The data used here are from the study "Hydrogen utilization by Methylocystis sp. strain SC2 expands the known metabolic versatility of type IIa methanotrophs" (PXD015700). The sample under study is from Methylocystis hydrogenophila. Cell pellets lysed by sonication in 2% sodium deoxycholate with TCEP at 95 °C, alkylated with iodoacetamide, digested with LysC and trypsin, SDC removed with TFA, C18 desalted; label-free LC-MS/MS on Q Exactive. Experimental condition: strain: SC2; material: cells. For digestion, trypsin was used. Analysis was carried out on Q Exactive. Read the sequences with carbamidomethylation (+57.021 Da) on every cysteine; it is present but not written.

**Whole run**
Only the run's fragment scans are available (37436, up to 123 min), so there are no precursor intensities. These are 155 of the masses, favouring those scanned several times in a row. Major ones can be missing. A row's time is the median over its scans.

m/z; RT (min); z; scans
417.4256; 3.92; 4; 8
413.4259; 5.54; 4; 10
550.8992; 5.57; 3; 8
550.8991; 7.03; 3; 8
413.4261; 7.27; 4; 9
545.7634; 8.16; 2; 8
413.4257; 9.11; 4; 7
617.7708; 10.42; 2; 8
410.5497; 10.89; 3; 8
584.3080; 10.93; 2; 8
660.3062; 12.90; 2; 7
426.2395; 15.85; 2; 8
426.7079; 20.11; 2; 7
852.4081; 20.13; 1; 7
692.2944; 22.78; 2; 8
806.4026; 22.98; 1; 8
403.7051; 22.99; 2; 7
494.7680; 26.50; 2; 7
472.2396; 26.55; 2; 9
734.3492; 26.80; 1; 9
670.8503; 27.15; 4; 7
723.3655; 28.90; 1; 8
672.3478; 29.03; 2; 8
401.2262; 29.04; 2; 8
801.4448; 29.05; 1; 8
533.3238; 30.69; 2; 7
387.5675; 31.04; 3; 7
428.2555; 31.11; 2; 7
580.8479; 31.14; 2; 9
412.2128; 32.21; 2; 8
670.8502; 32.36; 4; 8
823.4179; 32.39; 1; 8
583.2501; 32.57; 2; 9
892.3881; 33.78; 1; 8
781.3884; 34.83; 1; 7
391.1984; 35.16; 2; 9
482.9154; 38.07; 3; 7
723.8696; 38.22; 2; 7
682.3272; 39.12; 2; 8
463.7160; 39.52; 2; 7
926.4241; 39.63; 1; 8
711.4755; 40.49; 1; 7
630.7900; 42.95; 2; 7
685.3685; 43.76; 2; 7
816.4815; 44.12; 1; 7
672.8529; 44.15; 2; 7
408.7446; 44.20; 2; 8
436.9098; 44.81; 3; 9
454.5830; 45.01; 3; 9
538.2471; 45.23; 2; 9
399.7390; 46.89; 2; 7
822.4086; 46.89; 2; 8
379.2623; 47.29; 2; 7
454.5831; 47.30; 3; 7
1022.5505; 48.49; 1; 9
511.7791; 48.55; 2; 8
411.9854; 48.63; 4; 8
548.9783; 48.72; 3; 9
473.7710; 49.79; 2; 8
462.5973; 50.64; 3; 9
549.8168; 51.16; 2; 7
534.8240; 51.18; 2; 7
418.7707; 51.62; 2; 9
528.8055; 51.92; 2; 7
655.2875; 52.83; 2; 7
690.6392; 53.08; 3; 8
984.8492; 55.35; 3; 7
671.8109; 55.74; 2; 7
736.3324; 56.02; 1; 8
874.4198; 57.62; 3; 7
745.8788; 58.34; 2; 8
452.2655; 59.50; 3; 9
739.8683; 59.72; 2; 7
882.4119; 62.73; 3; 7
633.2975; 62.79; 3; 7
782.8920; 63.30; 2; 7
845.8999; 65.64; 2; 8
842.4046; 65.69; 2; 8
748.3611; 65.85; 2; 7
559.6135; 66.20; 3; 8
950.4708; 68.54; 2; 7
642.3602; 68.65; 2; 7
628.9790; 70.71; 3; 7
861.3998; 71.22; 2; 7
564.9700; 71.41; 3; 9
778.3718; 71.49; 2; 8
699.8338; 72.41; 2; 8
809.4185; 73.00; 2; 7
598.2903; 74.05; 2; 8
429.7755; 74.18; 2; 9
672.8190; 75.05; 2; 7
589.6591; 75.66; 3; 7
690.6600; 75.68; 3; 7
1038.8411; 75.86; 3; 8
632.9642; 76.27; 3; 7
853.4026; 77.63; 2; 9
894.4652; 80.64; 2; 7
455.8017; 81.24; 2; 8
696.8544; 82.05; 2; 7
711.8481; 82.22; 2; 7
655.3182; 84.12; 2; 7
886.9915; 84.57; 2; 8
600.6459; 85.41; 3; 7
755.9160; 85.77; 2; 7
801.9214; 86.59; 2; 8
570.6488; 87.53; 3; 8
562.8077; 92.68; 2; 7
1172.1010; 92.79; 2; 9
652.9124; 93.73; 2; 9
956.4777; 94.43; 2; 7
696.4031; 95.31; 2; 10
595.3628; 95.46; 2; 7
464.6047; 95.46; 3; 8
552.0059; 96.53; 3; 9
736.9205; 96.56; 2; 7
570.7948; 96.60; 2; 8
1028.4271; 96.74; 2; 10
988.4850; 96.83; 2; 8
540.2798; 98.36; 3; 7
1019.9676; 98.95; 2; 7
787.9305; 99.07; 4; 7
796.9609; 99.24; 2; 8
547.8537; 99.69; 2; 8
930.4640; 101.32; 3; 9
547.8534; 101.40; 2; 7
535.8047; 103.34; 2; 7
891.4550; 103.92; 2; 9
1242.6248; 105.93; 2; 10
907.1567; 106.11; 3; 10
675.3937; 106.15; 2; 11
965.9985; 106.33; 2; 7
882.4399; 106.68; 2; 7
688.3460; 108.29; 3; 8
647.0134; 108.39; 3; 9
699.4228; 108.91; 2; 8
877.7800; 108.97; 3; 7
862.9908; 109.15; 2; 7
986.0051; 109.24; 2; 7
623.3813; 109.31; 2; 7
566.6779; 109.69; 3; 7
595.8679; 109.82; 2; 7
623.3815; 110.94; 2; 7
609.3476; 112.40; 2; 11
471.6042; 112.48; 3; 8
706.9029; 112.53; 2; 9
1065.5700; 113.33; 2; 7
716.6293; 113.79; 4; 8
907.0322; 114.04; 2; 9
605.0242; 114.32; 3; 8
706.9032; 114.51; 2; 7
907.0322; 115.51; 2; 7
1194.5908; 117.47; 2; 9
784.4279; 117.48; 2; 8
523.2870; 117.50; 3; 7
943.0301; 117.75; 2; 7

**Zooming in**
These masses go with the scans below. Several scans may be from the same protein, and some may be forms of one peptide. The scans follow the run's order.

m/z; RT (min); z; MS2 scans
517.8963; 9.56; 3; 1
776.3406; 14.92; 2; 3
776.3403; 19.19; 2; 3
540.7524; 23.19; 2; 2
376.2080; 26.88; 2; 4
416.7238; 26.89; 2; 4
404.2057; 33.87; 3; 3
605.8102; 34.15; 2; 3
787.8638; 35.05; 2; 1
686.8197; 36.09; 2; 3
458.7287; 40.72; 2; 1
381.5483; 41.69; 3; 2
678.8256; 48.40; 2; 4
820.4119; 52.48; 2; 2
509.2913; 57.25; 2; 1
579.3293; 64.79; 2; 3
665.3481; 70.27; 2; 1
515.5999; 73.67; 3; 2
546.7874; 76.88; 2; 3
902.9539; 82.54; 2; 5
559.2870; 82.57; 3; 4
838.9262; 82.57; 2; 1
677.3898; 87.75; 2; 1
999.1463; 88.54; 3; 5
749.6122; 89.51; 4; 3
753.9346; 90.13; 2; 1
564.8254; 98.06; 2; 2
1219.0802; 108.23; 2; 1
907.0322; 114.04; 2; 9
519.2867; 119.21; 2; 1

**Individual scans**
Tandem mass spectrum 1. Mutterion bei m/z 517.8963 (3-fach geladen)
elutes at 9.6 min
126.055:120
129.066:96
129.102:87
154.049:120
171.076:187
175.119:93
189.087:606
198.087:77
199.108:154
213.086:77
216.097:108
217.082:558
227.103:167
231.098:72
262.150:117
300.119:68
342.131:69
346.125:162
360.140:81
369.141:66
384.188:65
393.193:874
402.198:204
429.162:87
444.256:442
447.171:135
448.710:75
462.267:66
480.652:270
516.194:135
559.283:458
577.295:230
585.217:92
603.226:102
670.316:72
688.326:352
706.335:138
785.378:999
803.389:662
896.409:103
Best hit: SEETSSQPEDTVSR, probability 99%
Identified fragments: 175.12 -> y(1) | 189.09 -> a(2) | 198.09 -> internal SQ-H2O | 199.11 -> internal PE-CO | 213.09 -> internal ET-H2O | 216.10 -> internal SQ | 217.08 -> b(2) | 227.10 -> internal PE | 231.10 -> internal ET | 262.15 -> y(2) | 342.13 -> internal PED | 346.13 -> b(3) | 360.14 -> internal EET | 393.19 -> y(7)-H2O++ | 402.20 -> y(7)++ | 429.16 -> b(4)-H2O | 444.26 -> y(4)-H2O | 447.17 -> b(4) | 462.27 -> y(4) | 516.19 -> b(5)-H2O | 559.28 -> y(5)-H2O | 577.30 -> y(5) | 603.23 -> b(6)-H2O | 688.33 -> y(6)-H2O | 706.34 -> y(6) | 785.38 -> y(7)-H2O | 803.39 -> y(7)

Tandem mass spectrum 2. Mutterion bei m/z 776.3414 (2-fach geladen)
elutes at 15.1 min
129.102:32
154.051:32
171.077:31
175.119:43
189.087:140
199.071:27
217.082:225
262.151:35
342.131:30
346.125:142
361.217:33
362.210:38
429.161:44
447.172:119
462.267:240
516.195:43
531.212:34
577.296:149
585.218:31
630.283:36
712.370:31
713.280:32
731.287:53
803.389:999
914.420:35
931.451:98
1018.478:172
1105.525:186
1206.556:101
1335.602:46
The same neutral mass as scan 1, in a different charge state, but 6 min later. Shared peaks include that scan's b(2), b(3), b(4), y(1), y(2), y(4), y(5) and y(7).
Best hit: SEETSSQPEDTVSR, probability 99%
Identified fragments: 175.12 -> y(1) | 189.09 -> a(2) | 199.07 -> b(2)-H2O | 217.08 -> b(2) | 262.15 -> y(2) | 342.13 -> internal PED | 346.13 -> b(3) | 361.22 -> y(3) | 429.16 -> b(4)-H2O | 447.17 -> b(4) | 462.27 -> y(4) | 516.20 -> b(5)-H2O | 577.30 -> y(5) | 731.29 -> b(7)-H2O | 803.39 -> y(7) | 914.42 -> y(8)-NH3 | 931.45 -> y(8) | 1018.48 -> y(9) | 1206.56 -> y(11) | 1335.60 -> y(12)

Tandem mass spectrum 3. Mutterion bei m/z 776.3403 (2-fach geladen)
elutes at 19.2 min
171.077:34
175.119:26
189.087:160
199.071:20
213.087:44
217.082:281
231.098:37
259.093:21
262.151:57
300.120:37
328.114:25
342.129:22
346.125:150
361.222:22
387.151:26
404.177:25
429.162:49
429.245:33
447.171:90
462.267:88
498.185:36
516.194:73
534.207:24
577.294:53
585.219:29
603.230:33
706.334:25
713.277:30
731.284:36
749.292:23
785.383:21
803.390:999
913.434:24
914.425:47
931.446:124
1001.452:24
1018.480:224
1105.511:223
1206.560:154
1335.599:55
Same neutral mass as scan 1, in a different charge state, but 10 min later. Recurring here: scan 1's b(3), b(4), y(1), y(2), y(4), y(5), y(6) and y(7).
Best hit: SEETSSQPEDTVSR, probability 99%
Identified fragments: 175.12 -> y(1) | 189.09 -> a(2) | 199.07 -> b(2)-H2O | 213.09 -> internal ET-H2O | 217.08 -> b(2) | 231.10 -> internal ET | 259.09 -> internal EE | 262.15 -> y(2) | 328.11 -> b(3)-H2O | 342.13 -> internal PED | 346.13 -> b(3) | 361.22 -> y(3) | 404.18 -> internal TSSQ | 429.16 -> b(4)-H2O | 447.17 -> b(4) | 462.27 -> y(4) | 516.19 -> b(5)-H2O | 534.21 -> b(5) | 577.29 -> y(5) | 603.23 -> b(6)-H2O | 706.33 -> y(6) | 731.28 -> b(7)-H2O | 749.29 -> b(7) | 785.38 -> y(7)-H2O | 803.39 -> y(7) | 913.43 -> y(8)-H2O | 914.43 -> y(8)-NH3 | 931.45 -> y(8) | 1001.45 -> y(9)-NH3 | 1018.48 -> y(9) | 1105.51 -> y(10) | 1206.56 -> y(11) | 1335.60 -> y(12)

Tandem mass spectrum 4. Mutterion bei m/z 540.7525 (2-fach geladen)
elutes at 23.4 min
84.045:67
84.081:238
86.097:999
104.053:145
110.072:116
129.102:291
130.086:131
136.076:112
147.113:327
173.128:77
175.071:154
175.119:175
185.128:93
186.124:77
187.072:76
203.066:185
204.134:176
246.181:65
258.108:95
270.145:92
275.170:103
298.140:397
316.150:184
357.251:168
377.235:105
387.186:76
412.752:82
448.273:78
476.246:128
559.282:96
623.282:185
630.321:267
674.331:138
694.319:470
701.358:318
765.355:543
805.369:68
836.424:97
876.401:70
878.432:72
Best hit: DSLAAM(+15.99)TAER, probability 99%
Identified fragments: 84.05 -> immonium E-H2O | 86.10 -> immonium L/I | 104.05 -> immonium M | 175.07 -> a(2) | 175.12 -> y(1) | 185.13 -> internal LA | 203.07 -> b(2) | 298.14 -> b(3)-H2O | 316.15 -> b(3) | 387.19 -> b(4) | 476.25 -> y(4) | 559.28 -> y(5)-CH4SO | 623.28 -> y(5) | 630.32 -> y(6)-CH4SO | 694.32 -> y(6) | 701.36 -> y(7)-CH4SO | 765.36 -> y(7) | 878.43 -> y(8)
Probable second peptide in the scan: RATDVMMAGK, charge 2, m/z 540.27; its peaks: 147.11 -> y(1) | 204.13 -> y(2) | 275.17 -> y(3) | 674.33 -> b(6) | 805.37 -> b(7) | 876.40 -> b(8)

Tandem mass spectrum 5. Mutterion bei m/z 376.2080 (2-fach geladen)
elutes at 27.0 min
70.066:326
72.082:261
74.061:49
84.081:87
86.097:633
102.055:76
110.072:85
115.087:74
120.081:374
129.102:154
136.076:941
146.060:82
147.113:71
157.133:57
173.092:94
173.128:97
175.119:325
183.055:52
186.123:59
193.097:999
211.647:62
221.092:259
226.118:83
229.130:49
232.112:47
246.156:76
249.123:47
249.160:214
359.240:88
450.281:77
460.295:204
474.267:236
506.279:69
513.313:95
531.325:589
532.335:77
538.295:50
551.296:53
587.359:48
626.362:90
Best hit: GYATLAR, probability 80%; or something else, probability 20%
Identified fragments: 74.06 -> immonium T | 86.10 -> immonium L/I | 136.08 -> immonium Y | 173.09 -> internal AT | 175.12 -> y(1) | 193.10 -> a(2) | 221.09 -> b(2) | 229.13 -> y(2)-NH3 | 246.16 -> y(2) | 359.24 -> y(3) | 513.31 -> y(5)-H2O | 531.33 -> y(5)

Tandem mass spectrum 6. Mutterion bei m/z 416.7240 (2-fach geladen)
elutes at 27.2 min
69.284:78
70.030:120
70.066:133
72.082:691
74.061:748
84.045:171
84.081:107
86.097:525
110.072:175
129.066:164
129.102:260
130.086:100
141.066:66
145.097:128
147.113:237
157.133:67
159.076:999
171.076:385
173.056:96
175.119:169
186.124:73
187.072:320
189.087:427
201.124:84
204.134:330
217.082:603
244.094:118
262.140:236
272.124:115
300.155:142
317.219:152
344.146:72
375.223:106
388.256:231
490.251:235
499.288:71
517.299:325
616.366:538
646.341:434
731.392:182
Best hit: none found

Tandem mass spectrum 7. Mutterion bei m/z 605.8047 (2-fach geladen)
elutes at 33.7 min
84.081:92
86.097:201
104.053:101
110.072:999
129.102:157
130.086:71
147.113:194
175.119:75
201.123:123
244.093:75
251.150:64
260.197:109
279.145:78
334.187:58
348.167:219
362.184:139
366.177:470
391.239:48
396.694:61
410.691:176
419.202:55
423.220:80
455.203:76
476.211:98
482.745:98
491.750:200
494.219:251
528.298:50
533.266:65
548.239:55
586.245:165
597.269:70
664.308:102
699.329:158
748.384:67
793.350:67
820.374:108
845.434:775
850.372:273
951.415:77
Best hit: DIHPGYHMIK, probability 99%
Identified fragments: 84.08 -> immonium K-NH3 | 86.10 -> immonium L/I | 104.05 -> immonium M | 110.07 -> immonium H | 129.10 -> y(1)-H2O | 130.09 -> y(1)-NH3 | 147.11 -> y(1) | 201.12 -> a(2) | 251.15 -> internal IH | 260.20 -> y(2) | 348.17 -> b(3)-H2O | 366.18 -> b(3) | 391.24 -> y(3) | 410.69 -> b(7)++ | 423.22 -> y(7)++ | 455.20 -> internal HPGY | 476.21 -> b(8)++ | 491.75 -> y(8)++ | 528.30 -> y(4) | 586.25 -> internal PGYHM | 699.33 -> internal PGYHMI | 748.38 -> y(6) | 820.37 -> b(7) | 845.43 -> y(7) | 951.42 -> b(8)

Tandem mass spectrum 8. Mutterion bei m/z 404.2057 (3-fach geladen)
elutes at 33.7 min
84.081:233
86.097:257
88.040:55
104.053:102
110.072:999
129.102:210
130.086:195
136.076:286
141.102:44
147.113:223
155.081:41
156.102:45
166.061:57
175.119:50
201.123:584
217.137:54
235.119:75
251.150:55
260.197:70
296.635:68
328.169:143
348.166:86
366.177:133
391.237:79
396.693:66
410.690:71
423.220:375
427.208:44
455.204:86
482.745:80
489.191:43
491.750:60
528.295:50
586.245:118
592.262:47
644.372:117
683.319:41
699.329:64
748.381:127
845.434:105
Same neutral mass as scan 7, in a different charge state and at about the same time. The peaks in common include that scan's y(1), y(2), y(3), y(4), y(6), y(7), y(7)++ and y(8)++.
Best hit: DIHPGYHMIK, probability 99%
Identified fragments: 84.08 -> immonium K-NH3 | 86.10 -> immonium L/I | 88.04 -> a(1) | 104.05 -> immonium M | 110.07 -> immonium H | 129.10 -> y(1)-H2O | 130.09 -> y(1)-NH3 | 136.08 -> immonium Y | 147.11 -> y(1) | 155.08 -> internal PG | 201.12 -> a(2) | 235.12 -> internal HP | 251.15 -> internal IH | 260.20 -> y(2) | 328.17 -> y(8)+++ | 348.17 -> b(3)-H2O | 366.18 -> b(3) | 391.24 -> y(3) | 410.69 -> b(7)++ | 423.22 -> y(7)++ | 455.20 -> internal HPGY | 489.19 -> internal GYHM | 491.75 -> y(8)++ | 528.30 -> y(4) | 586.25 -> internal PGYHM | 683.32 -> b(6) | 699.33 -> internal PGYHMI | 748.38 -> y(6) | 845.43 -> y(7)

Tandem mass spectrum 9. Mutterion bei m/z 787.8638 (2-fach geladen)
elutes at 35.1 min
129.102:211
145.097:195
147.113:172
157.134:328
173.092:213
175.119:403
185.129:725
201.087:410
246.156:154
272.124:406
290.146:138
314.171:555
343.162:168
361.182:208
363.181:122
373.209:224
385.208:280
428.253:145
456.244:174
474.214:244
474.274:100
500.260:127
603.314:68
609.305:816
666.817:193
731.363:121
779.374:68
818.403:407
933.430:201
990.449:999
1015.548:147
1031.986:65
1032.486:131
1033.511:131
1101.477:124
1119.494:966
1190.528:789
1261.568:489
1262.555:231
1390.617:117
Best hit: LAEAAEGDSQELADR, probability 99%
Identified fragments: 157.13 -> a(2) | 173.09 -> internal AE-CO | 175.12 -> y(1) | 185.13 -> b(2) | 201.09 -> internal AE | 272.12 -> internal AEA | 290.15 -> y(2) | 314.17 -> b(3) | 343.16 -> internal AEAA | 361.18 -> y(3) | 385.21 -> b(4) | 428.25 -> a(5) | 456.24 -> b(5) | 474.27 -> y(4) | 603.31 -> y(5) | 731.36 -> y(6) | 818.40 -> y(7) | 933.43 -> y(8) | 990.45 -> y(9) | 1101.48 -> b(11) | 1119.49 -> y(10) | 1190.53 -> y(11) | 1261.57 -> y(12) | 1390.62 -> y(13)

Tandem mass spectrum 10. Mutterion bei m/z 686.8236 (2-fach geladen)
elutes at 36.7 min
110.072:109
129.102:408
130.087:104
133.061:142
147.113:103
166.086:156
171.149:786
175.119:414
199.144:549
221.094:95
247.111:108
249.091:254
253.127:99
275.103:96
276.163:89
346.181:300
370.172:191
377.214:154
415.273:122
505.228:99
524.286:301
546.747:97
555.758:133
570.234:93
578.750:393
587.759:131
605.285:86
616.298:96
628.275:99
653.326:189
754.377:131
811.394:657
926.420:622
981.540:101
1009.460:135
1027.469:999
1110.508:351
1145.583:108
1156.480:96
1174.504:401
Best hit: VVM(+15.99)TDGTEFTTR, probability 99%
Identified fragments: 171.15 -> a(2) | 175.12 -> y(1) | 199.14 -> b(2) | 221.09 -> internal M(+15.99)T-CO | 247.11 -> internal VM(+15.99) | 249.09 -> internal M(+15.99)T | 276.16 -> y(2) | 346.18 -> b(3) | 377.21 -> y(3) | 505.23 -> y(9)-H2O++ | 524.29 -> y(4) | 555.76 -> y(10)-CH4SO++ | 578.75 -> y(10)-H2O++ | 587.76 -> y(10)++ | 653.33 -> y(5) | 754.38 -> y(6) | 811.39 -> y(7) | 926.42 -> y(8) | 1009.46 -> y(9)-H2O | 1027.47 -> y(9) | 1110.51 -> y(10)-CH4SO | 1174.50 -> y(10)

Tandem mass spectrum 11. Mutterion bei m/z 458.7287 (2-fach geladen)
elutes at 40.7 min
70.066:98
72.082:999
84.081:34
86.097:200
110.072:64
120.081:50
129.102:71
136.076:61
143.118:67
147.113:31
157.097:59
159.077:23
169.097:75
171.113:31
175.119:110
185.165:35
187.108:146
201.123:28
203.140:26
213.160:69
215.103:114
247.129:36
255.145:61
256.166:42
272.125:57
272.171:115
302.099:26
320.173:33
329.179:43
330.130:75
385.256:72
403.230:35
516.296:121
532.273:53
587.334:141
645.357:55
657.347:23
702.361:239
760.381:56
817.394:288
Best hit: VDDAMIPR, probability 99%
Identified fragments: 70.07 -> immonium P | 72.08 -> immonium V | 86.10 -> immonium L/I | 175.12 -> y(1) | 187.11 -> a(2) | 215.10 -> b(2) | 255.15 -> y(2)-NH3 | 272.17 -> y(2) | 302.10 -> internal DDA | 330.13 -> b(3) | 385.26 -> y(3) | 516.30 -> y(4) | 587.33 -> y(5) | 702.36 -> y(6) | 817.39 -> y(7)
Probable second peptide in the scan: VGDLELDR, charge 2, m/z 458.74; its peaks: 157.10 -> b(2) | 272.13 -> b(3) | 403.23 -> y(3) | 532.27 -> y(4) | 645.36 -> y(5) | 760.38 -> y(6)

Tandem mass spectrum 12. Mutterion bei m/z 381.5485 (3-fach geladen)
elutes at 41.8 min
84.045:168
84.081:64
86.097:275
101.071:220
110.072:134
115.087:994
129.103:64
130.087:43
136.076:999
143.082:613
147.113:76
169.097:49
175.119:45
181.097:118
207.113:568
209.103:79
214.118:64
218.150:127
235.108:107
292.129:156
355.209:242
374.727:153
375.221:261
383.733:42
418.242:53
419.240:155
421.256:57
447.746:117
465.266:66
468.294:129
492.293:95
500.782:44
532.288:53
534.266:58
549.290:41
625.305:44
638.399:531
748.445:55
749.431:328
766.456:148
Best hit: AAAYQGLLHAK, probability 99%
Identified fragments: 84.05 -> immonium Q-NH3 | 84.08 -> immonium K-NH3 | 86.10 -> immonium L/I | 101.07 -> immonium Q | 110.07 -> immonium H | 115.09 -> a(2) | 129.10 -> y(1)-H2O | 130.09 -> y(1)-NH3 | 136.08 -> immonium Y | 143.08 -> b(2) | 147.11 -> y(1) | 207.11 -> internal AY-CO | 209.10 -> internal HA | 214.12 -> b(3) | 218.15 -> y(2) | 235.11 -> internal AY | 292.13 -> internal YQ | 355.21 -> y(3) | 375.22 -> y(7)-NH3++ | 383.73 -> y(7)++ | 421.26 -> internal GLLH | 465.27 -> y(8)++ | 468.29 -> y(4) | 500.78 -> y(9)++ | 638.40 -> y(6) | 749.43 -> y(7)-NH3 | 766.46 -> y(7)

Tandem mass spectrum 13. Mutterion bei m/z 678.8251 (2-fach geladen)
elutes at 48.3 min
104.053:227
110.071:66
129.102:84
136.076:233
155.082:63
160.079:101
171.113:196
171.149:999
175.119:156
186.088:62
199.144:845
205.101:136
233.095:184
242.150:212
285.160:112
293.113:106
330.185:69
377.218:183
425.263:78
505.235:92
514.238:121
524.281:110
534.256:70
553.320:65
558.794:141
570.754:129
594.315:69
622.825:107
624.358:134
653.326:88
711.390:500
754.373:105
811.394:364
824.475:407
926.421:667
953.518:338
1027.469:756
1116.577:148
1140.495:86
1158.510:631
Compared with scan 10, this peptide measures about 16.00 Da lighter. Shared peaks include that scan's y(1), y(3), y(4), y(5), y(6), y(7), y(8) and y(9). Moved by the same mass: scan 10's b(3) to 330.19, y(10) to 1158.51.
Best hit: VVMTDGTEFTTR, probability 99%
Identified fragments: 104.05 -> immonium M | 171.15 -> a(2) | 175.12 -> y(1) | 199.14 -> b(2) | 205.10 -> internal MT-CO | 233.10 -> internal MT | 330.19 -> b(3) | 377.22 -> y(3) | 505.24 -> y(9)-H2O++ | 514.24 -> y(9)++ | 524.28 -> y(4) | 570.75 -> y(10)-H2O++ | 653.33 -> y(5) | 754.37 -> y(6) | 811.39 -> y(7) | 926.42 -> y(8) | 1027.47 -> y(9) | 1140.50 -> y(10)-H2O | 1158.51 -> y(10)
Probable second peptide in the scan: LGAYEISAQHLR, charge 2, m/z 679.36; its peaks: 171.11 -> b(2) | 242.15 -> b(3) | 425.26 -> y(3) | 534.26 -> b(5) | 553.32 -> y(4) | 624.36 -> y(5) | 711.39 -> y(6) | 824.48 -> y(7) | 953.52 -> y(8) | 1116.58 -> y(9)

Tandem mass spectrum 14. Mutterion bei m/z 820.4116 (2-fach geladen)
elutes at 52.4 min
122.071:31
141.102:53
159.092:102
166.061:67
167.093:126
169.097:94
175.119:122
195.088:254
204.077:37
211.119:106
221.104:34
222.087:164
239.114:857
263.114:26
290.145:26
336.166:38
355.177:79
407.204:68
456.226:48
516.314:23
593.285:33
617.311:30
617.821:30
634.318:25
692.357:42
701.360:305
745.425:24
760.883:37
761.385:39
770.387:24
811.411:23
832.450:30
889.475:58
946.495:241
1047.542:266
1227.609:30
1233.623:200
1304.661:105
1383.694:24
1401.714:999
Best hit: THPAWTGGSTQLLDR, probability 99%
Identified fragments: 141.10 -> internal PA-CO | 159.09 -> immonium W | 169.10 -> internal PA | 175.12 -> y(1) | 211.12 -> a(2) | 221.10 -> b(2)-H2O | 239.11 -> b(2) | 290.15 -> y(2) | 336.17 -> b(3) | 355.18 -> internal PAW | 407.20 -> b(4) | 456.23 -> internal PAWT | 516.31 -> y(4) | 593.29 -> b(5) | 617.31 -> y(11)++ | 692.36 -> y(13)-H2O++ | 701.36 -> y(13)++ | 745.43 -> y(6) | 760.88 -> y(14)-H2O++ | 761.39 -> y(14)-H2O++ M+1 | 811.41 -> p-H2O++ | 832.45 -> y(7) | 889.48 -> y(8) | 946.50 -> y(9) | 1047.54 -> y(10) | 1233.62 -> y(11) | 1304.66 -> y(12) | 1383.69 -> y(13)-H2O | 1401.71 -> y(13)

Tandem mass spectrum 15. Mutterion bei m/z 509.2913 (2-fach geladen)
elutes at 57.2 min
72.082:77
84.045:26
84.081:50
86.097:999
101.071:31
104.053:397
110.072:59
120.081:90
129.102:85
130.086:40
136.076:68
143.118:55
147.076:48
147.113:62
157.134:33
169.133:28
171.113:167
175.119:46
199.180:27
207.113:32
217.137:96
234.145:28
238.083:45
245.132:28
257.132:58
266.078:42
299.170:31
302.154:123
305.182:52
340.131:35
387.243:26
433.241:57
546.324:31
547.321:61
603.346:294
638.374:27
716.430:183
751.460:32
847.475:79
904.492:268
Best hit: IGMLGIQASK, probability 99%
Identified fragments: 84.05 -> immonium Q-NH3 | 84.08 -> immonium K-NH3 | 86.10 -> immonium L/I | 101.07 -> immonium Q | 104.05 -> immonium M | 129.10 -> y(1)-H2O | 130.09 -> y(1)-NH3 | 143.12 -> a(2) | 147.11 -> y(1) | 171.11 -> b(2) | 217.14 -> internal ML-CO | 234.15 -> y(2) | 245.13 -> internal ML | 299.17 -> internal GIQ | 302.15 -> b(3) | 305.18 -> y(3) | 433.24 -> y(4) | 546.32 -> y(5) | 603.35 -> y(6) | 716.43 -> y(7) | 847.48 -> y(8) | 904.49 -> y(9)

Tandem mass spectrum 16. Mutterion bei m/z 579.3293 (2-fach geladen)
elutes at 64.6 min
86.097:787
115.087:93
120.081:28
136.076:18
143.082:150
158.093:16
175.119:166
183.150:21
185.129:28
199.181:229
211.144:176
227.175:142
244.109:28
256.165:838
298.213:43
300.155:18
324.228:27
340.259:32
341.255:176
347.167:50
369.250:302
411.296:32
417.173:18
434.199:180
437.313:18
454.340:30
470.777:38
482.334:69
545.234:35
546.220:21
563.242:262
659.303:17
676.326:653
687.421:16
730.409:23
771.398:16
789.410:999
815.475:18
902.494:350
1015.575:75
Best hit: AALIILESGDR, probability 99%
Identified fragments: 86.10 -> immonium L/I | 115.09 -> a(2) | 143.08 -> b(2) | 158.09 -> y(1)-NH3 | 175.12 -> y(1) | 185.13 -> internal AL | 199.18 -> internal LI-CO | 227.18 -> internal LI | 256.17 -> b(3) | 298.21 -> internal ALI | 340.26 -> internal LII | 341.26 -> a(4) | 347.17 -> y(3) | 369.25 -> b(4) | 411.30 -> internal ALII | 417.17 -> y(4)-NH3 | 434.20 -> y(4) | 454.34 -> a(5) | 482.33 -> b(5) | 545.23 -> y(5)-H2O | 546.22 -> y(5)-NH3 | 563.24 -> y(5) | 659.30 -> y(6)-NH3 | 676.33 -> y(6) | 771.40 -> y(7)-H2O | 789.41 -> y(7) | 902.49 -> y(8) | 1015.58 -> y(9)

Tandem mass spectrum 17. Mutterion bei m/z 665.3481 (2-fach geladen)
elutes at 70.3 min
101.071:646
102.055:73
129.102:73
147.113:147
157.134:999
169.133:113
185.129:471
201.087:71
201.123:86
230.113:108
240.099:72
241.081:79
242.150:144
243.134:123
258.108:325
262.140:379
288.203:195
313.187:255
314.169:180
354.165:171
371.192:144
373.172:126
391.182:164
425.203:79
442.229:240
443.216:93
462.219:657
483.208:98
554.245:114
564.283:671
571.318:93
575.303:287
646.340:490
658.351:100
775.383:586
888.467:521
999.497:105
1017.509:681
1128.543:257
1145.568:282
Best hit: unknown

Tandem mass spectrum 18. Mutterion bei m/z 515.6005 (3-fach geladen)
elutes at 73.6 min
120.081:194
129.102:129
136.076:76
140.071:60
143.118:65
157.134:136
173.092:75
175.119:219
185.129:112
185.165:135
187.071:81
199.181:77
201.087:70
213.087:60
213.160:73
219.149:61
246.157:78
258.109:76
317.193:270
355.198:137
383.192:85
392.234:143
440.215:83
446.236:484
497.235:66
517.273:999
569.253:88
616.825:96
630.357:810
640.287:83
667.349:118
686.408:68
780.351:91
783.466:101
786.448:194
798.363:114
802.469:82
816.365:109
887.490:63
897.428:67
Best hit: unknown

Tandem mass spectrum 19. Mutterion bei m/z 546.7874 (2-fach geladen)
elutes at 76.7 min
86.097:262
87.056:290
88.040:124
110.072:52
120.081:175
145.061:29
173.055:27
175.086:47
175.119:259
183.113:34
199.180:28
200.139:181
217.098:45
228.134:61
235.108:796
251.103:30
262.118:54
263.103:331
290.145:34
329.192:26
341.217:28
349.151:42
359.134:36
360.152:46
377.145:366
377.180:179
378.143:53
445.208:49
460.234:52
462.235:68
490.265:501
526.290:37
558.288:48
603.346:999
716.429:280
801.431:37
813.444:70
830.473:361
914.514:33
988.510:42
Best hit: DFNILLSDR, probability 99%
Identified fragments: 86.10 -> immonium L/I | 87.06 -> immonium N | 88.04 -> a(1) | 120.08 -> immonium F | 175.12 -> y(1) | 200.14 -> internal NI-CO | 228.13 -> internal NI | 235.11 -> a(2) | 262.12 -> internal FN | 263.10 -> b(2) | 290.15 -> y(2) | 341.22 -> internal NIL | 349.15 -> a(3) | 359.13 -> b(3)-H2O | 360.15 -> y(3)-NH3 | 377.15 -> b(3) | 377.18 -> y(3) | 490.27 -> y(4) | 603.35 -> y(5) | 716.43 -> y(6) | 813.44 -> y(7)-NH3 | 830.47 -> y(7)

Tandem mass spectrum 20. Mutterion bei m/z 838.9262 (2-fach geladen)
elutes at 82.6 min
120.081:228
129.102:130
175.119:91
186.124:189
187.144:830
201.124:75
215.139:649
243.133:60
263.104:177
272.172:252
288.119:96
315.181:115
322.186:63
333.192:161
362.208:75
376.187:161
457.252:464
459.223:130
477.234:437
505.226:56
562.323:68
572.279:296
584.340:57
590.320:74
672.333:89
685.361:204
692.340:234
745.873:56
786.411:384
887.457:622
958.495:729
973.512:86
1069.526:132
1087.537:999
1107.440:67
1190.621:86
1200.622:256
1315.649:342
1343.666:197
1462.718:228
Best hit: GKFPADSPALPWFDK selected as M+1, probability 70%; or something else, probability 30%
Identified fragments: 120.08 -> immonium F | 129.10 -> y(1)-H2O | 186.12 -> b(2) | 315.18 -> b(3)-H2O | 333.19 -> b(3) | 672.33 -> y(12)++ | 692.34 -> y(5) | 745.87 -> y(13)++ | 973.51 -> y(8) | 1343.67 -> y(12)

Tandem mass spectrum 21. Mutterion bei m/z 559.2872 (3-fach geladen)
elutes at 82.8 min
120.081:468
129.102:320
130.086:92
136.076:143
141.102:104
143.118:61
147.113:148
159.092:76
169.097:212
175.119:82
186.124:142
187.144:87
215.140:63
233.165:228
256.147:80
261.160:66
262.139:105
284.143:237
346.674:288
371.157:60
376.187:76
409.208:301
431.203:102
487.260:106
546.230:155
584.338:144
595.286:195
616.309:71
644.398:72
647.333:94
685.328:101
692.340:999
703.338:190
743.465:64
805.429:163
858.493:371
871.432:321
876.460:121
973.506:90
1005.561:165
Best hit: GKFPADSPALPWFDK, probability 99%
Identified fragments: 120.08 -> immonium F | 129.10 -> y(1)-H2O | 130.09 -> y(1)-NH3 | 147.11 -> y(1) | 159.09 -> immonium W | 169.10 -> b(2)-NH3 | 186.12 -> b(2) | 262.14 -> y(2) | 346.67 -> y(5)++ | 371.16 -> internal PADS | 409.21 -> y(3) | 487.26 -> y(8)++ | 595.29 -> y(4) | 616.31 -> b(6) | 685.33 -> b(7)-H2O | 692.34 -> y(5) | 703.34 -> b(7) | 805.43 -> y(6) | 871.43 -> b(9) | 876.46 -> y(7) | 973.51 -> y(8)

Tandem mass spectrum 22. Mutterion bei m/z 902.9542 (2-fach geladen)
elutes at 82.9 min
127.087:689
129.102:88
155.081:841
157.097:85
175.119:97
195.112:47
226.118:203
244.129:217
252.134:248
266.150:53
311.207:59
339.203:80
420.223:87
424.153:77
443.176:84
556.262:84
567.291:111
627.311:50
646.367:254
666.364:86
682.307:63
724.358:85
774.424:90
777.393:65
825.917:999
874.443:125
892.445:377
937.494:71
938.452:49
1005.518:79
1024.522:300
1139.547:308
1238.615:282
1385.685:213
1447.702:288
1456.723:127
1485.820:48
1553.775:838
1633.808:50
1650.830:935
Best hit: GPPPAFVDSYQPFQVR, probability 99%
Identified fragments: 127.09 -> a(2) | 155.08 -> b(2) | 175.12 -> y(1) | 195.11 -> internal PP | 226.12 -> internal QP | 252.13 -> b(3) | 266.15 -> internal PPA | 420.22 -> b(5) | 567.29 -> b(6) | 627.31 -> internal PPAFVD | 646.37 -> y(5) | 666.36 -> b(7) | 774.42 -> y(6) | 777.39 -> y(13)++ | 825.92 -> y(14)++ | 874.44 -> y(15)++ | 937.49 -> y(7) | 1024.52 -> y(8) | 1139.55 -> y(9) | 1238.62 -> y(10) | 1385.69 -> y(11) | 1456.72 -> y(12) | 1553.78 -> y(13) | 1633.81 -> y(14)-NH3 | 1650.83 -> y(14)

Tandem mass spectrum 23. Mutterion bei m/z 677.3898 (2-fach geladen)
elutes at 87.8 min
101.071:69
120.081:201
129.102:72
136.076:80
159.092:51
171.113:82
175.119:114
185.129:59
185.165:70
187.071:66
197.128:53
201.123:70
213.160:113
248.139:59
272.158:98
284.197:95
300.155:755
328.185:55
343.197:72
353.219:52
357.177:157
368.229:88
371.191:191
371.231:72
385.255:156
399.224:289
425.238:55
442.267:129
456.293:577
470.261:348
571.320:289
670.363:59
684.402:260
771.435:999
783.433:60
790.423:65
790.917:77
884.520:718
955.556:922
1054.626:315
Best hit: ADIVAISLDAPLR, probability 99%
Identified fragments: 171.11 -> internal VA | 175.12 -> y(1) | 185.13 -> internal AI | 185.17 -> internal IV-CO | 187.07 -> b(2) | 201.12 -> internal IS | 213.16 -> internal IV | 272.16 -> a(3) | 284.20 -> internal IVA | 300.16 -> b(3) | 328.19 -> internal DIV | 368.23 -> y(3)-NH3 | 371.23 -> a(4) | 385.26 -> y(3) | 399.22 -> b(4) | 442.27 -> a(5) | 456.29 -> y(4) | 470.26 -> b(5) | 571.32 -> y(5) | 684.40 -> y(6) | 771.44 -> y(7) | 884.52 -> y(8) | 955.56 -> y(9) | 1054.63 -> y(10)

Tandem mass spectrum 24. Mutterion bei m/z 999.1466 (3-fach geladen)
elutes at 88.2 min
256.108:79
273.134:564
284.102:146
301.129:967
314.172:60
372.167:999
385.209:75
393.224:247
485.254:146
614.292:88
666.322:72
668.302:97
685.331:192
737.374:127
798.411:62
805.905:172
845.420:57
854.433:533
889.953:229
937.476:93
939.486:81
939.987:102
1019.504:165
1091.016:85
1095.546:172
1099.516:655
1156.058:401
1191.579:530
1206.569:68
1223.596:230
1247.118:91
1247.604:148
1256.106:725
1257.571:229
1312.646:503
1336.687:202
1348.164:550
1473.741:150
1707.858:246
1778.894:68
Best hit: NWAIEAICCVAPHHIQGTGTIASDFAR, probability 99%
Identified fragments: 273.13 -> a(2) | 284.10 -> b(2)-NH3 | 301.13 -> b(2) | 314.17 -> internal AIE | 372.17 -> b(3) | 385.21 -> internal AIEA | 393.22 -> y(3) | 485.25 -> b(4) | 614.29 -> b(5) | 666.32 -> y(6) | 668.30 -> b(6)-NH3 | 685.33 -> b(6) | 737.37 -> y(14)++ | 798.41 -> b(7) | 805.91 -> y(15)++ | 845.42 -> y(16)-H2O++ | 854.43 -> y(16)++ | 889.95 -> y(17)++ | 937.48 -> y(9) | 939.49 -> y(18)++ | 939.99 -> y(18)++ M+1 | 1019.50 -> y(19)++ | 1095.55 -> y(11) | 1099.52 -> y(20)++ | 1156.06 -> y(21)++ | 1191.58 -> y(22)++ | 1206.57 -> y(12)-NH3 | 1223.60 -> y(12) | 1256.11 -> y(23)++ | 1312.65 -> y(24)++ | 1336.69 -> y(13) | 1348.16 -> y(25)++ | 1473.74 -> y(14) | 1707.86 -> y(16) | 1778.89 -> y(17)

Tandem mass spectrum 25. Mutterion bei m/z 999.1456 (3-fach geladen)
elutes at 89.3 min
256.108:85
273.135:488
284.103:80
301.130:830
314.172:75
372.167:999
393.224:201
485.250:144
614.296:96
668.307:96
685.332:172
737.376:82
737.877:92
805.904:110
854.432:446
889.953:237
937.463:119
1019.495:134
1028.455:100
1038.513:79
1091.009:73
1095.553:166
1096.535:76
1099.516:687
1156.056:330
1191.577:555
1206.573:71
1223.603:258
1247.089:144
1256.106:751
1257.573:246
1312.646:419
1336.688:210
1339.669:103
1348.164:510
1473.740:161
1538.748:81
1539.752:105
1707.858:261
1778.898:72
Same precursor as scan 24. The peaks in common include scan 24's y(17)++, y(19)++, y(20)++, y(21)++, y(22)++, y(23)++, y(24)++ and y(25)++.
Best hit: NWAIEAICCVAPHHIQGTGTIASDFAR, probability 99%
Identified fragments: 273.14 -> a(2) | 284.10 -> b(2)-NH3 | 301.13 -> b(2) | 314.17 -> internal AIE | 372.17 -> b(3) | 393.22 -> y(3) | 485.25 -> b(4) | 614.30 -> b(5) | 668.31 -> b(6)-NH3 | 685.33 -> b(6) | 737.38 -> y(14)++ | 737.88 -> y(14)++ M+1 | 805.90 -> y(15)++ | 854.43 -> y(16)++ | 889.95 -> y(17)++ | 937.46 -> y(9) | 1019.50 -> y(19)++ | 1038.51 -> y(10) | 1091.01 -> y(20)-NH3++ | 1095.55 -> y(11) | 1099.52 -> y(20)++ | 1156.06 -> y(21)++ | 1191.58 -> y(22)++ | 1206.57 -> y(12)-NH3 | 1223.60 -> y(12) | 1247.09 -> y(23)-H2O++ | 1256.11 -> y(23)++ | 1312.65 -> y(24)++ | 1336.69 -> y(13) | 1348.16 -> y(25)++ | 1473.74 -> y(14) | 1707.86 -> y(16) | 1778.90 -> y(17)

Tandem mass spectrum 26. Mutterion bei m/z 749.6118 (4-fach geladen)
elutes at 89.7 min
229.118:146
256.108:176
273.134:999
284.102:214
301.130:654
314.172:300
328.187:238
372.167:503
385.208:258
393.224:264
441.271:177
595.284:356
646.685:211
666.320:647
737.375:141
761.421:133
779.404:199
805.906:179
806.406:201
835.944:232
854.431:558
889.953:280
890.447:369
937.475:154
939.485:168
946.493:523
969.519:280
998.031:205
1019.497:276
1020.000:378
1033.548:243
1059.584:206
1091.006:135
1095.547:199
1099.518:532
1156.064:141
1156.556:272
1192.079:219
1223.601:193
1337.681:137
The same neutral mass as scan 24, at another charge, but 2 min later. Recurring here: scan 24's y(14)++, y(15)++, y(16)++, y(17)++, y(18)++, y(19)++, y(20)++ and y(21)++.
Best hit: NWAIEAICCVAPHHIQGTGTIASDFAR, probability 99%
Identified fragments: 273.13 -> a(2) | 284.10 -> b(2)-NH3 | 301.13 -> b(2) | 314.17 -> internal AIE | 372.17 -> b(3) | 385.21 -> internal AIEA | 393.22 -> y(3) | 595.28 -> y(5) | 666.32 -> y(6) | 737.38 -> y(14)++ | 779.40 -> y(7) | 805.91 -> y(15)++ | 806.41 -> y(15)++ M+1 | 854.43 -> y(16)++ | 889.95 -> y(17)++ | 890.45 -> y(17)++ M+1 | 937.48 -> y(9) | 939.49 -> y(18)++ | 1019.50 -> y(19)++ | 1020.00 -> y(19)++ M+1 | 1091.01 -> y(20)-NH3++ | 1095.55 -> y(11) | 1099.52 -> y(20)++ | 1156.06 -> y(21)++ | 1156.56 -> b(21)-H2O++ | 1192.08 -> b(22)-H2O++ | 1223.60 -> y(12)

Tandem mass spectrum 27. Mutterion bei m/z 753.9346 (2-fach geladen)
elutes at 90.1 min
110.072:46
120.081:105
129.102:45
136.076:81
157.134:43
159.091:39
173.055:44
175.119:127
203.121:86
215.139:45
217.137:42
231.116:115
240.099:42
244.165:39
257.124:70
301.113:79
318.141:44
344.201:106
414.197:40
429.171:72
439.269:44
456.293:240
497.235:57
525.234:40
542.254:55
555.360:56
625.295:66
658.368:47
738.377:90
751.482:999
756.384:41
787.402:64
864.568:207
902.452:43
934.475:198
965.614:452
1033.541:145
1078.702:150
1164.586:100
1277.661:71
Best hit: GDQQLTLPVVPALR, probability 99%
Identified fragments: 173.06 -> b(2) | 175.12 -> y(1) | 215.14 -> internal LT | 257.12 -> internal QQ | 301.11 -> b(3) | 429.17 -> b(4) | 439.27 -> y(4)-NH3 | 456.29 -> y(4) | 525.23 -> b(5)-NH3 | 542.25 -> b(5) | 555.36 -> y(5) | 625.30 -> b(6)-H2O | 738.38 -> b(7)-H2O | 751.48 -> y(7) | 756.38 -> b(7) | 864.57 -> y(8) | 965.61 -> y(9) | 1078.70 -> y(10)
Probable second peptide in the scan: VMLMVFEQNLQR, charge 2, m/z 754.39; its peaks: 231.12 -> b(2) | 344.20 -> b(3) | 787.40 -> y(6) | 934.48 -> y(7) | 1033.54 -> y(8) | 1164.59 -> y(9) | 1277.66 -> y(10)

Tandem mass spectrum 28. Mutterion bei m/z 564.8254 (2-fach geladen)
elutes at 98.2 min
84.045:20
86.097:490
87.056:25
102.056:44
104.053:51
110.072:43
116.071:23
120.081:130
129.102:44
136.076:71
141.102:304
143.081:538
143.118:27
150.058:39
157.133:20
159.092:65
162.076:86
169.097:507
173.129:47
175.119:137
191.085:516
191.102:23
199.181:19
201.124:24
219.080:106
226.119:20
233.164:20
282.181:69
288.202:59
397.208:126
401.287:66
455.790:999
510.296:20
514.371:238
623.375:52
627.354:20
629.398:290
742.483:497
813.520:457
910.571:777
Best hit: SMPALDLLIR, probability 99%
Identified fragments: 86.10 -> immonium L/I | 104.05 -> immonium M | 141.10 -> internal PA-CO | 169.10 -> internal PA | 175.12 -> y(1) | 191.09 -> a(2) | 219.08 -> b(2) | 282.18 -> internal PAL | 288.20 -> y(2) | 397.21 -> internal PALD | 401.29 -> y(3) | 455.79 -> y(8)++ | 510.30 -> internal PALDL | 514.37 -> y(4) | 623.38 -> internal PALDLL | 629.40 -> y(5) | 742.48 -> y(6) | 813.52 -> y(7) | 910.57 -> y(8)

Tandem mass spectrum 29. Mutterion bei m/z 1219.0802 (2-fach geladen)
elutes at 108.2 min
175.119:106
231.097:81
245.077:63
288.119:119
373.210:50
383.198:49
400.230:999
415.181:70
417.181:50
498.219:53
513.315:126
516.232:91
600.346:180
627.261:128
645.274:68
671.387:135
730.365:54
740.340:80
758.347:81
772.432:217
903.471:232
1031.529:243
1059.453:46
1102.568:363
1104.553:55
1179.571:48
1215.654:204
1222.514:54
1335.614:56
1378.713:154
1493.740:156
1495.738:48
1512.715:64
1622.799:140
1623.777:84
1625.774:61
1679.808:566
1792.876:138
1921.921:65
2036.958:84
Best hit: unidentified

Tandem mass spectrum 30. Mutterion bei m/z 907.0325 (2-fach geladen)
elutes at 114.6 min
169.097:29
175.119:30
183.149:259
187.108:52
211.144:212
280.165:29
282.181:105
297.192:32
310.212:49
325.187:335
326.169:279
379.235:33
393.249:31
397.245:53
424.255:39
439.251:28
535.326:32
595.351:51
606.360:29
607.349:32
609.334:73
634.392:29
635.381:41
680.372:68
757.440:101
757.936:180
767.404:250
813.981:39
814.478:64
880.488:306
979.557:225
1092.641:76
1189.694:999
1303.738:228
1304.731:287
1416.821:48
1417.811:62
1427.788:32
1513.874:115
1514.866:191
Best hit: unidentified

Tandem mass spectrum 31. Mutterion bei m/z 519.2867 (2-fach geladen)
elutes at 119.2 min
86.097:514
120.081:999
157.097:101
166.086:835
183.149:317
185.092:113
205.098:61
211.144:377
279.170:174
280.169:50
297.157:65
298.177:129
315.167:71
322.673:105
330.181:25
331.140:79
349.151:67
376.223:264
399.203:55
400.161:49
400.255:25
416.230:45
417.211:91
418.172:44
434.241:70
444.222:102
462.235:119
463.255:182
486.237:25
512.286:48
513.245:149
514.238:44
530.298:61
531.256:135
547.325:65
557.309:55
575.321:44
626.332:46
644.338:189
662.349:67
Best hit: FGGSLLSPLF, probability 99%
Identified fragments: 86.10 -> immonium L/I | 120.08 -> immonium F | 157.10 -> internal SP-CO | 166.09 -> y(1) | 183.15 -> internal PL-CO | 185.09 -> internal SP | 205.10 -> b(2) | 211.14 -> internal PL | 279.17 -> y(2) | 298.18 -> internal LSP | 315.17 -> internal GGSL | 331.14 -> b(4)-H2O | 349.15 -> b(4) | 376.22 -> y(3) | 434.24 -> a(5) | 444.22 -> b(5)-H2O | 462.24 -> b(5) | 463.26 -> y(4) | 547.33 -> a(6) | 557.31 -> b(6)-H2O | 575.32 -> b(6) | 644.34 -> b(7)-H2O | 662.35 -> b(7)

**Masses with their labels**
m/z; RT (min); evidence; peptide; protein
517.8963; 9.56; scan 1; SEETSSQPEDTVSR; Uncharacterized protein (A0A3G8M6B5)
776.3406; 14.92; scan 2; SEETSSQPEDTVSR; Uncharacterized protein (A0A3G8M6B5)
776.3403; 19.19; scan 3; SEETSSQPEDTVSR; Uncharacterized protein (A0A3G8M6B5)
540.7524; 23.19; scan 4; DSLAAM(+15.99)TAER; Uncharacterized protein (A0A3G8M6B5)
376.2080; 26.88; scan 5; GYATLAR (uncertain); Ancillary SecYEG translocon subunit/Cell division coordinator CpoB TPR domain-containing protein (A0A3G8M4Q7), if the peptide is right
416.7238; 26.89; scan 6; unknown; -
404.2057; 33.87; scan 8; DIHPGYHMIK; rpmE
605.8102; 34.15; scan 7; DIHPGYHMIK; rpmE
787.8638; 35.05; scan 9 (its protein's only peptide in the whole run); LAEAAEGDSQELADR; Uncharacterized protein (A0A3G8MAR9) (rests on one peptide)
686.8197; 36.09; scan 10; VVM(+15.99)TDGTEFTTR; rpmE
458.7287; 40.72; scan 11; VDDAMIPR; HlyC/CorC family transporter (A0ABX6EED1)
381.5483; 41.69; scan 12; AAAYQGLLHAK; Ancillary SecYEG translocon subunit/Cell division coordinator CpoB TPR domain-containing protein (A0A3G8M4Q7)
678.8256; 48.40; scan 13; VVMTDGTEFTTR; rpmE
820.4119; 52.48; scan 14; THPAWTGGSTQLLDR; rpmE
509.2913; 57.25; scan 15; IGMLGIQASK; RIP metalloprotease (A0A3G8M1J0)
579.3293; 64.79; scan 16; AALIILESGDR; Ancillary SecYEG translocon subunit/Cell division coordinator CpoB TPR domain-containing protein (A0A3G8M4Q7)
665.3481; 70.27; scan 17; unknown; -
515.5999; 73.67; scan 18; unknown; -
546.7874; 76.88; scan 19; DFNILLSDR; Ancillary SecYEG translocon subunit/Cell division coordinator CpoB TPR domain-containing protein (A0A3G8M4Q7)
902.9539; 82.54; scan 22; GPPPAFVDSYQPFQVR; Outer membrane beta-barrel protein (A0ABX6EHJ4)
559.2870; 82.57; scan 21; GKFPADSPALPWFDK; Uncharacterized protein (A0A3G8M6B5)
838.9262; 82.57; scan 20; GKFPADSPALPWFDK selected as M+1 (uncertain); Uncharacterized protein (A0A3G8M6B5), if the peptide is right
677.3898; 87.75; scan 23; ADIVAISLDAPLR; HlyC/CorC family transporter (A0ABX6EED1)
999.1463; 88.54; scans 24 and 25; NWAIEAICCVAPHHIQGTGTIASDFAR; Outer membrane beta-barrel protein (A0ABX6EHJ4)
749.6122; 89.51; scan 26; NWAIEAICCVAPHHIQGTGTIASDFAR; Outer membrane beta-barrel protein (A0ABX6EHJ4)
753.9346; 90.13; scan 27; GDQQLTLPVVPALR; RIP metalloprotease (A0A3G8M1J0)
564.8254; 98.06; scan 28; SMPALDLLIR; HlyC/CorC family transporter (A0ABX6EED1)
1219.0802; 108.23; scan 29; unknown; -
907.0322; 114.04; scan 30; unknown; -
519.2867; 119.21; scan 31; FGGSLLSPLF; Outer membrane beta-barrel protein (A0ABX6EHJ4)

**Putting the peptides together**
- Scans 1, 2, 3, 4 and 21: 3 peptides of Uncharacterized protein (EHO51_10470, A0A3G8M6B5, Methylocystis rosea). These scans cover residues 2-15, 58-67 and 138-152 of its 197 residues. Scan 20 may belong here too.
- Scans 7, 8, 10, 13 and 14: 3 peptides of Large ribosomal subunit protein bL31 (rpmE, A0A3G8M482, Methylocystis rosea). These scans cover residues 4-25 and 43-57 of its 76 residues.
- Scans 11, 23 and 28: 3 peptides of HlyC/CorC family transporter (F7D13_02580, A0ABX6EED1, Methylocystis rosea). These scans cover residues 74-94 and 172-181 of its 315 residues.
- Scans 12, 16 and 19: 3 peptides of Ancillary SecYEG translocon subunit/Cell division coordinator CpoB TPR domain-containing protein (EHO51_08155, A0A3G8M4Q7, Methylocystis rosea). These scans cover residues 133-143, 184-192 and 202-212 of its 261 residues. Scan 5 may belong here too.
- Scans 15 and 27: 2 peptides of RIP metalloprotease (EHO51_03370, A0A3G8M1J0, Methylocystis rosea). These scans cover residues 199-212 and 223-232 of its 384 residues.
- Scans 22, 24, 25, 26 and 31: 3 peptides of Outer membrane beta-barrel protein (F7D13_09410, A0ABX6EHJ4, Methylocystis rosea). These scans cover residues 305-320, 385-411 and 555-564 of its 564 residues.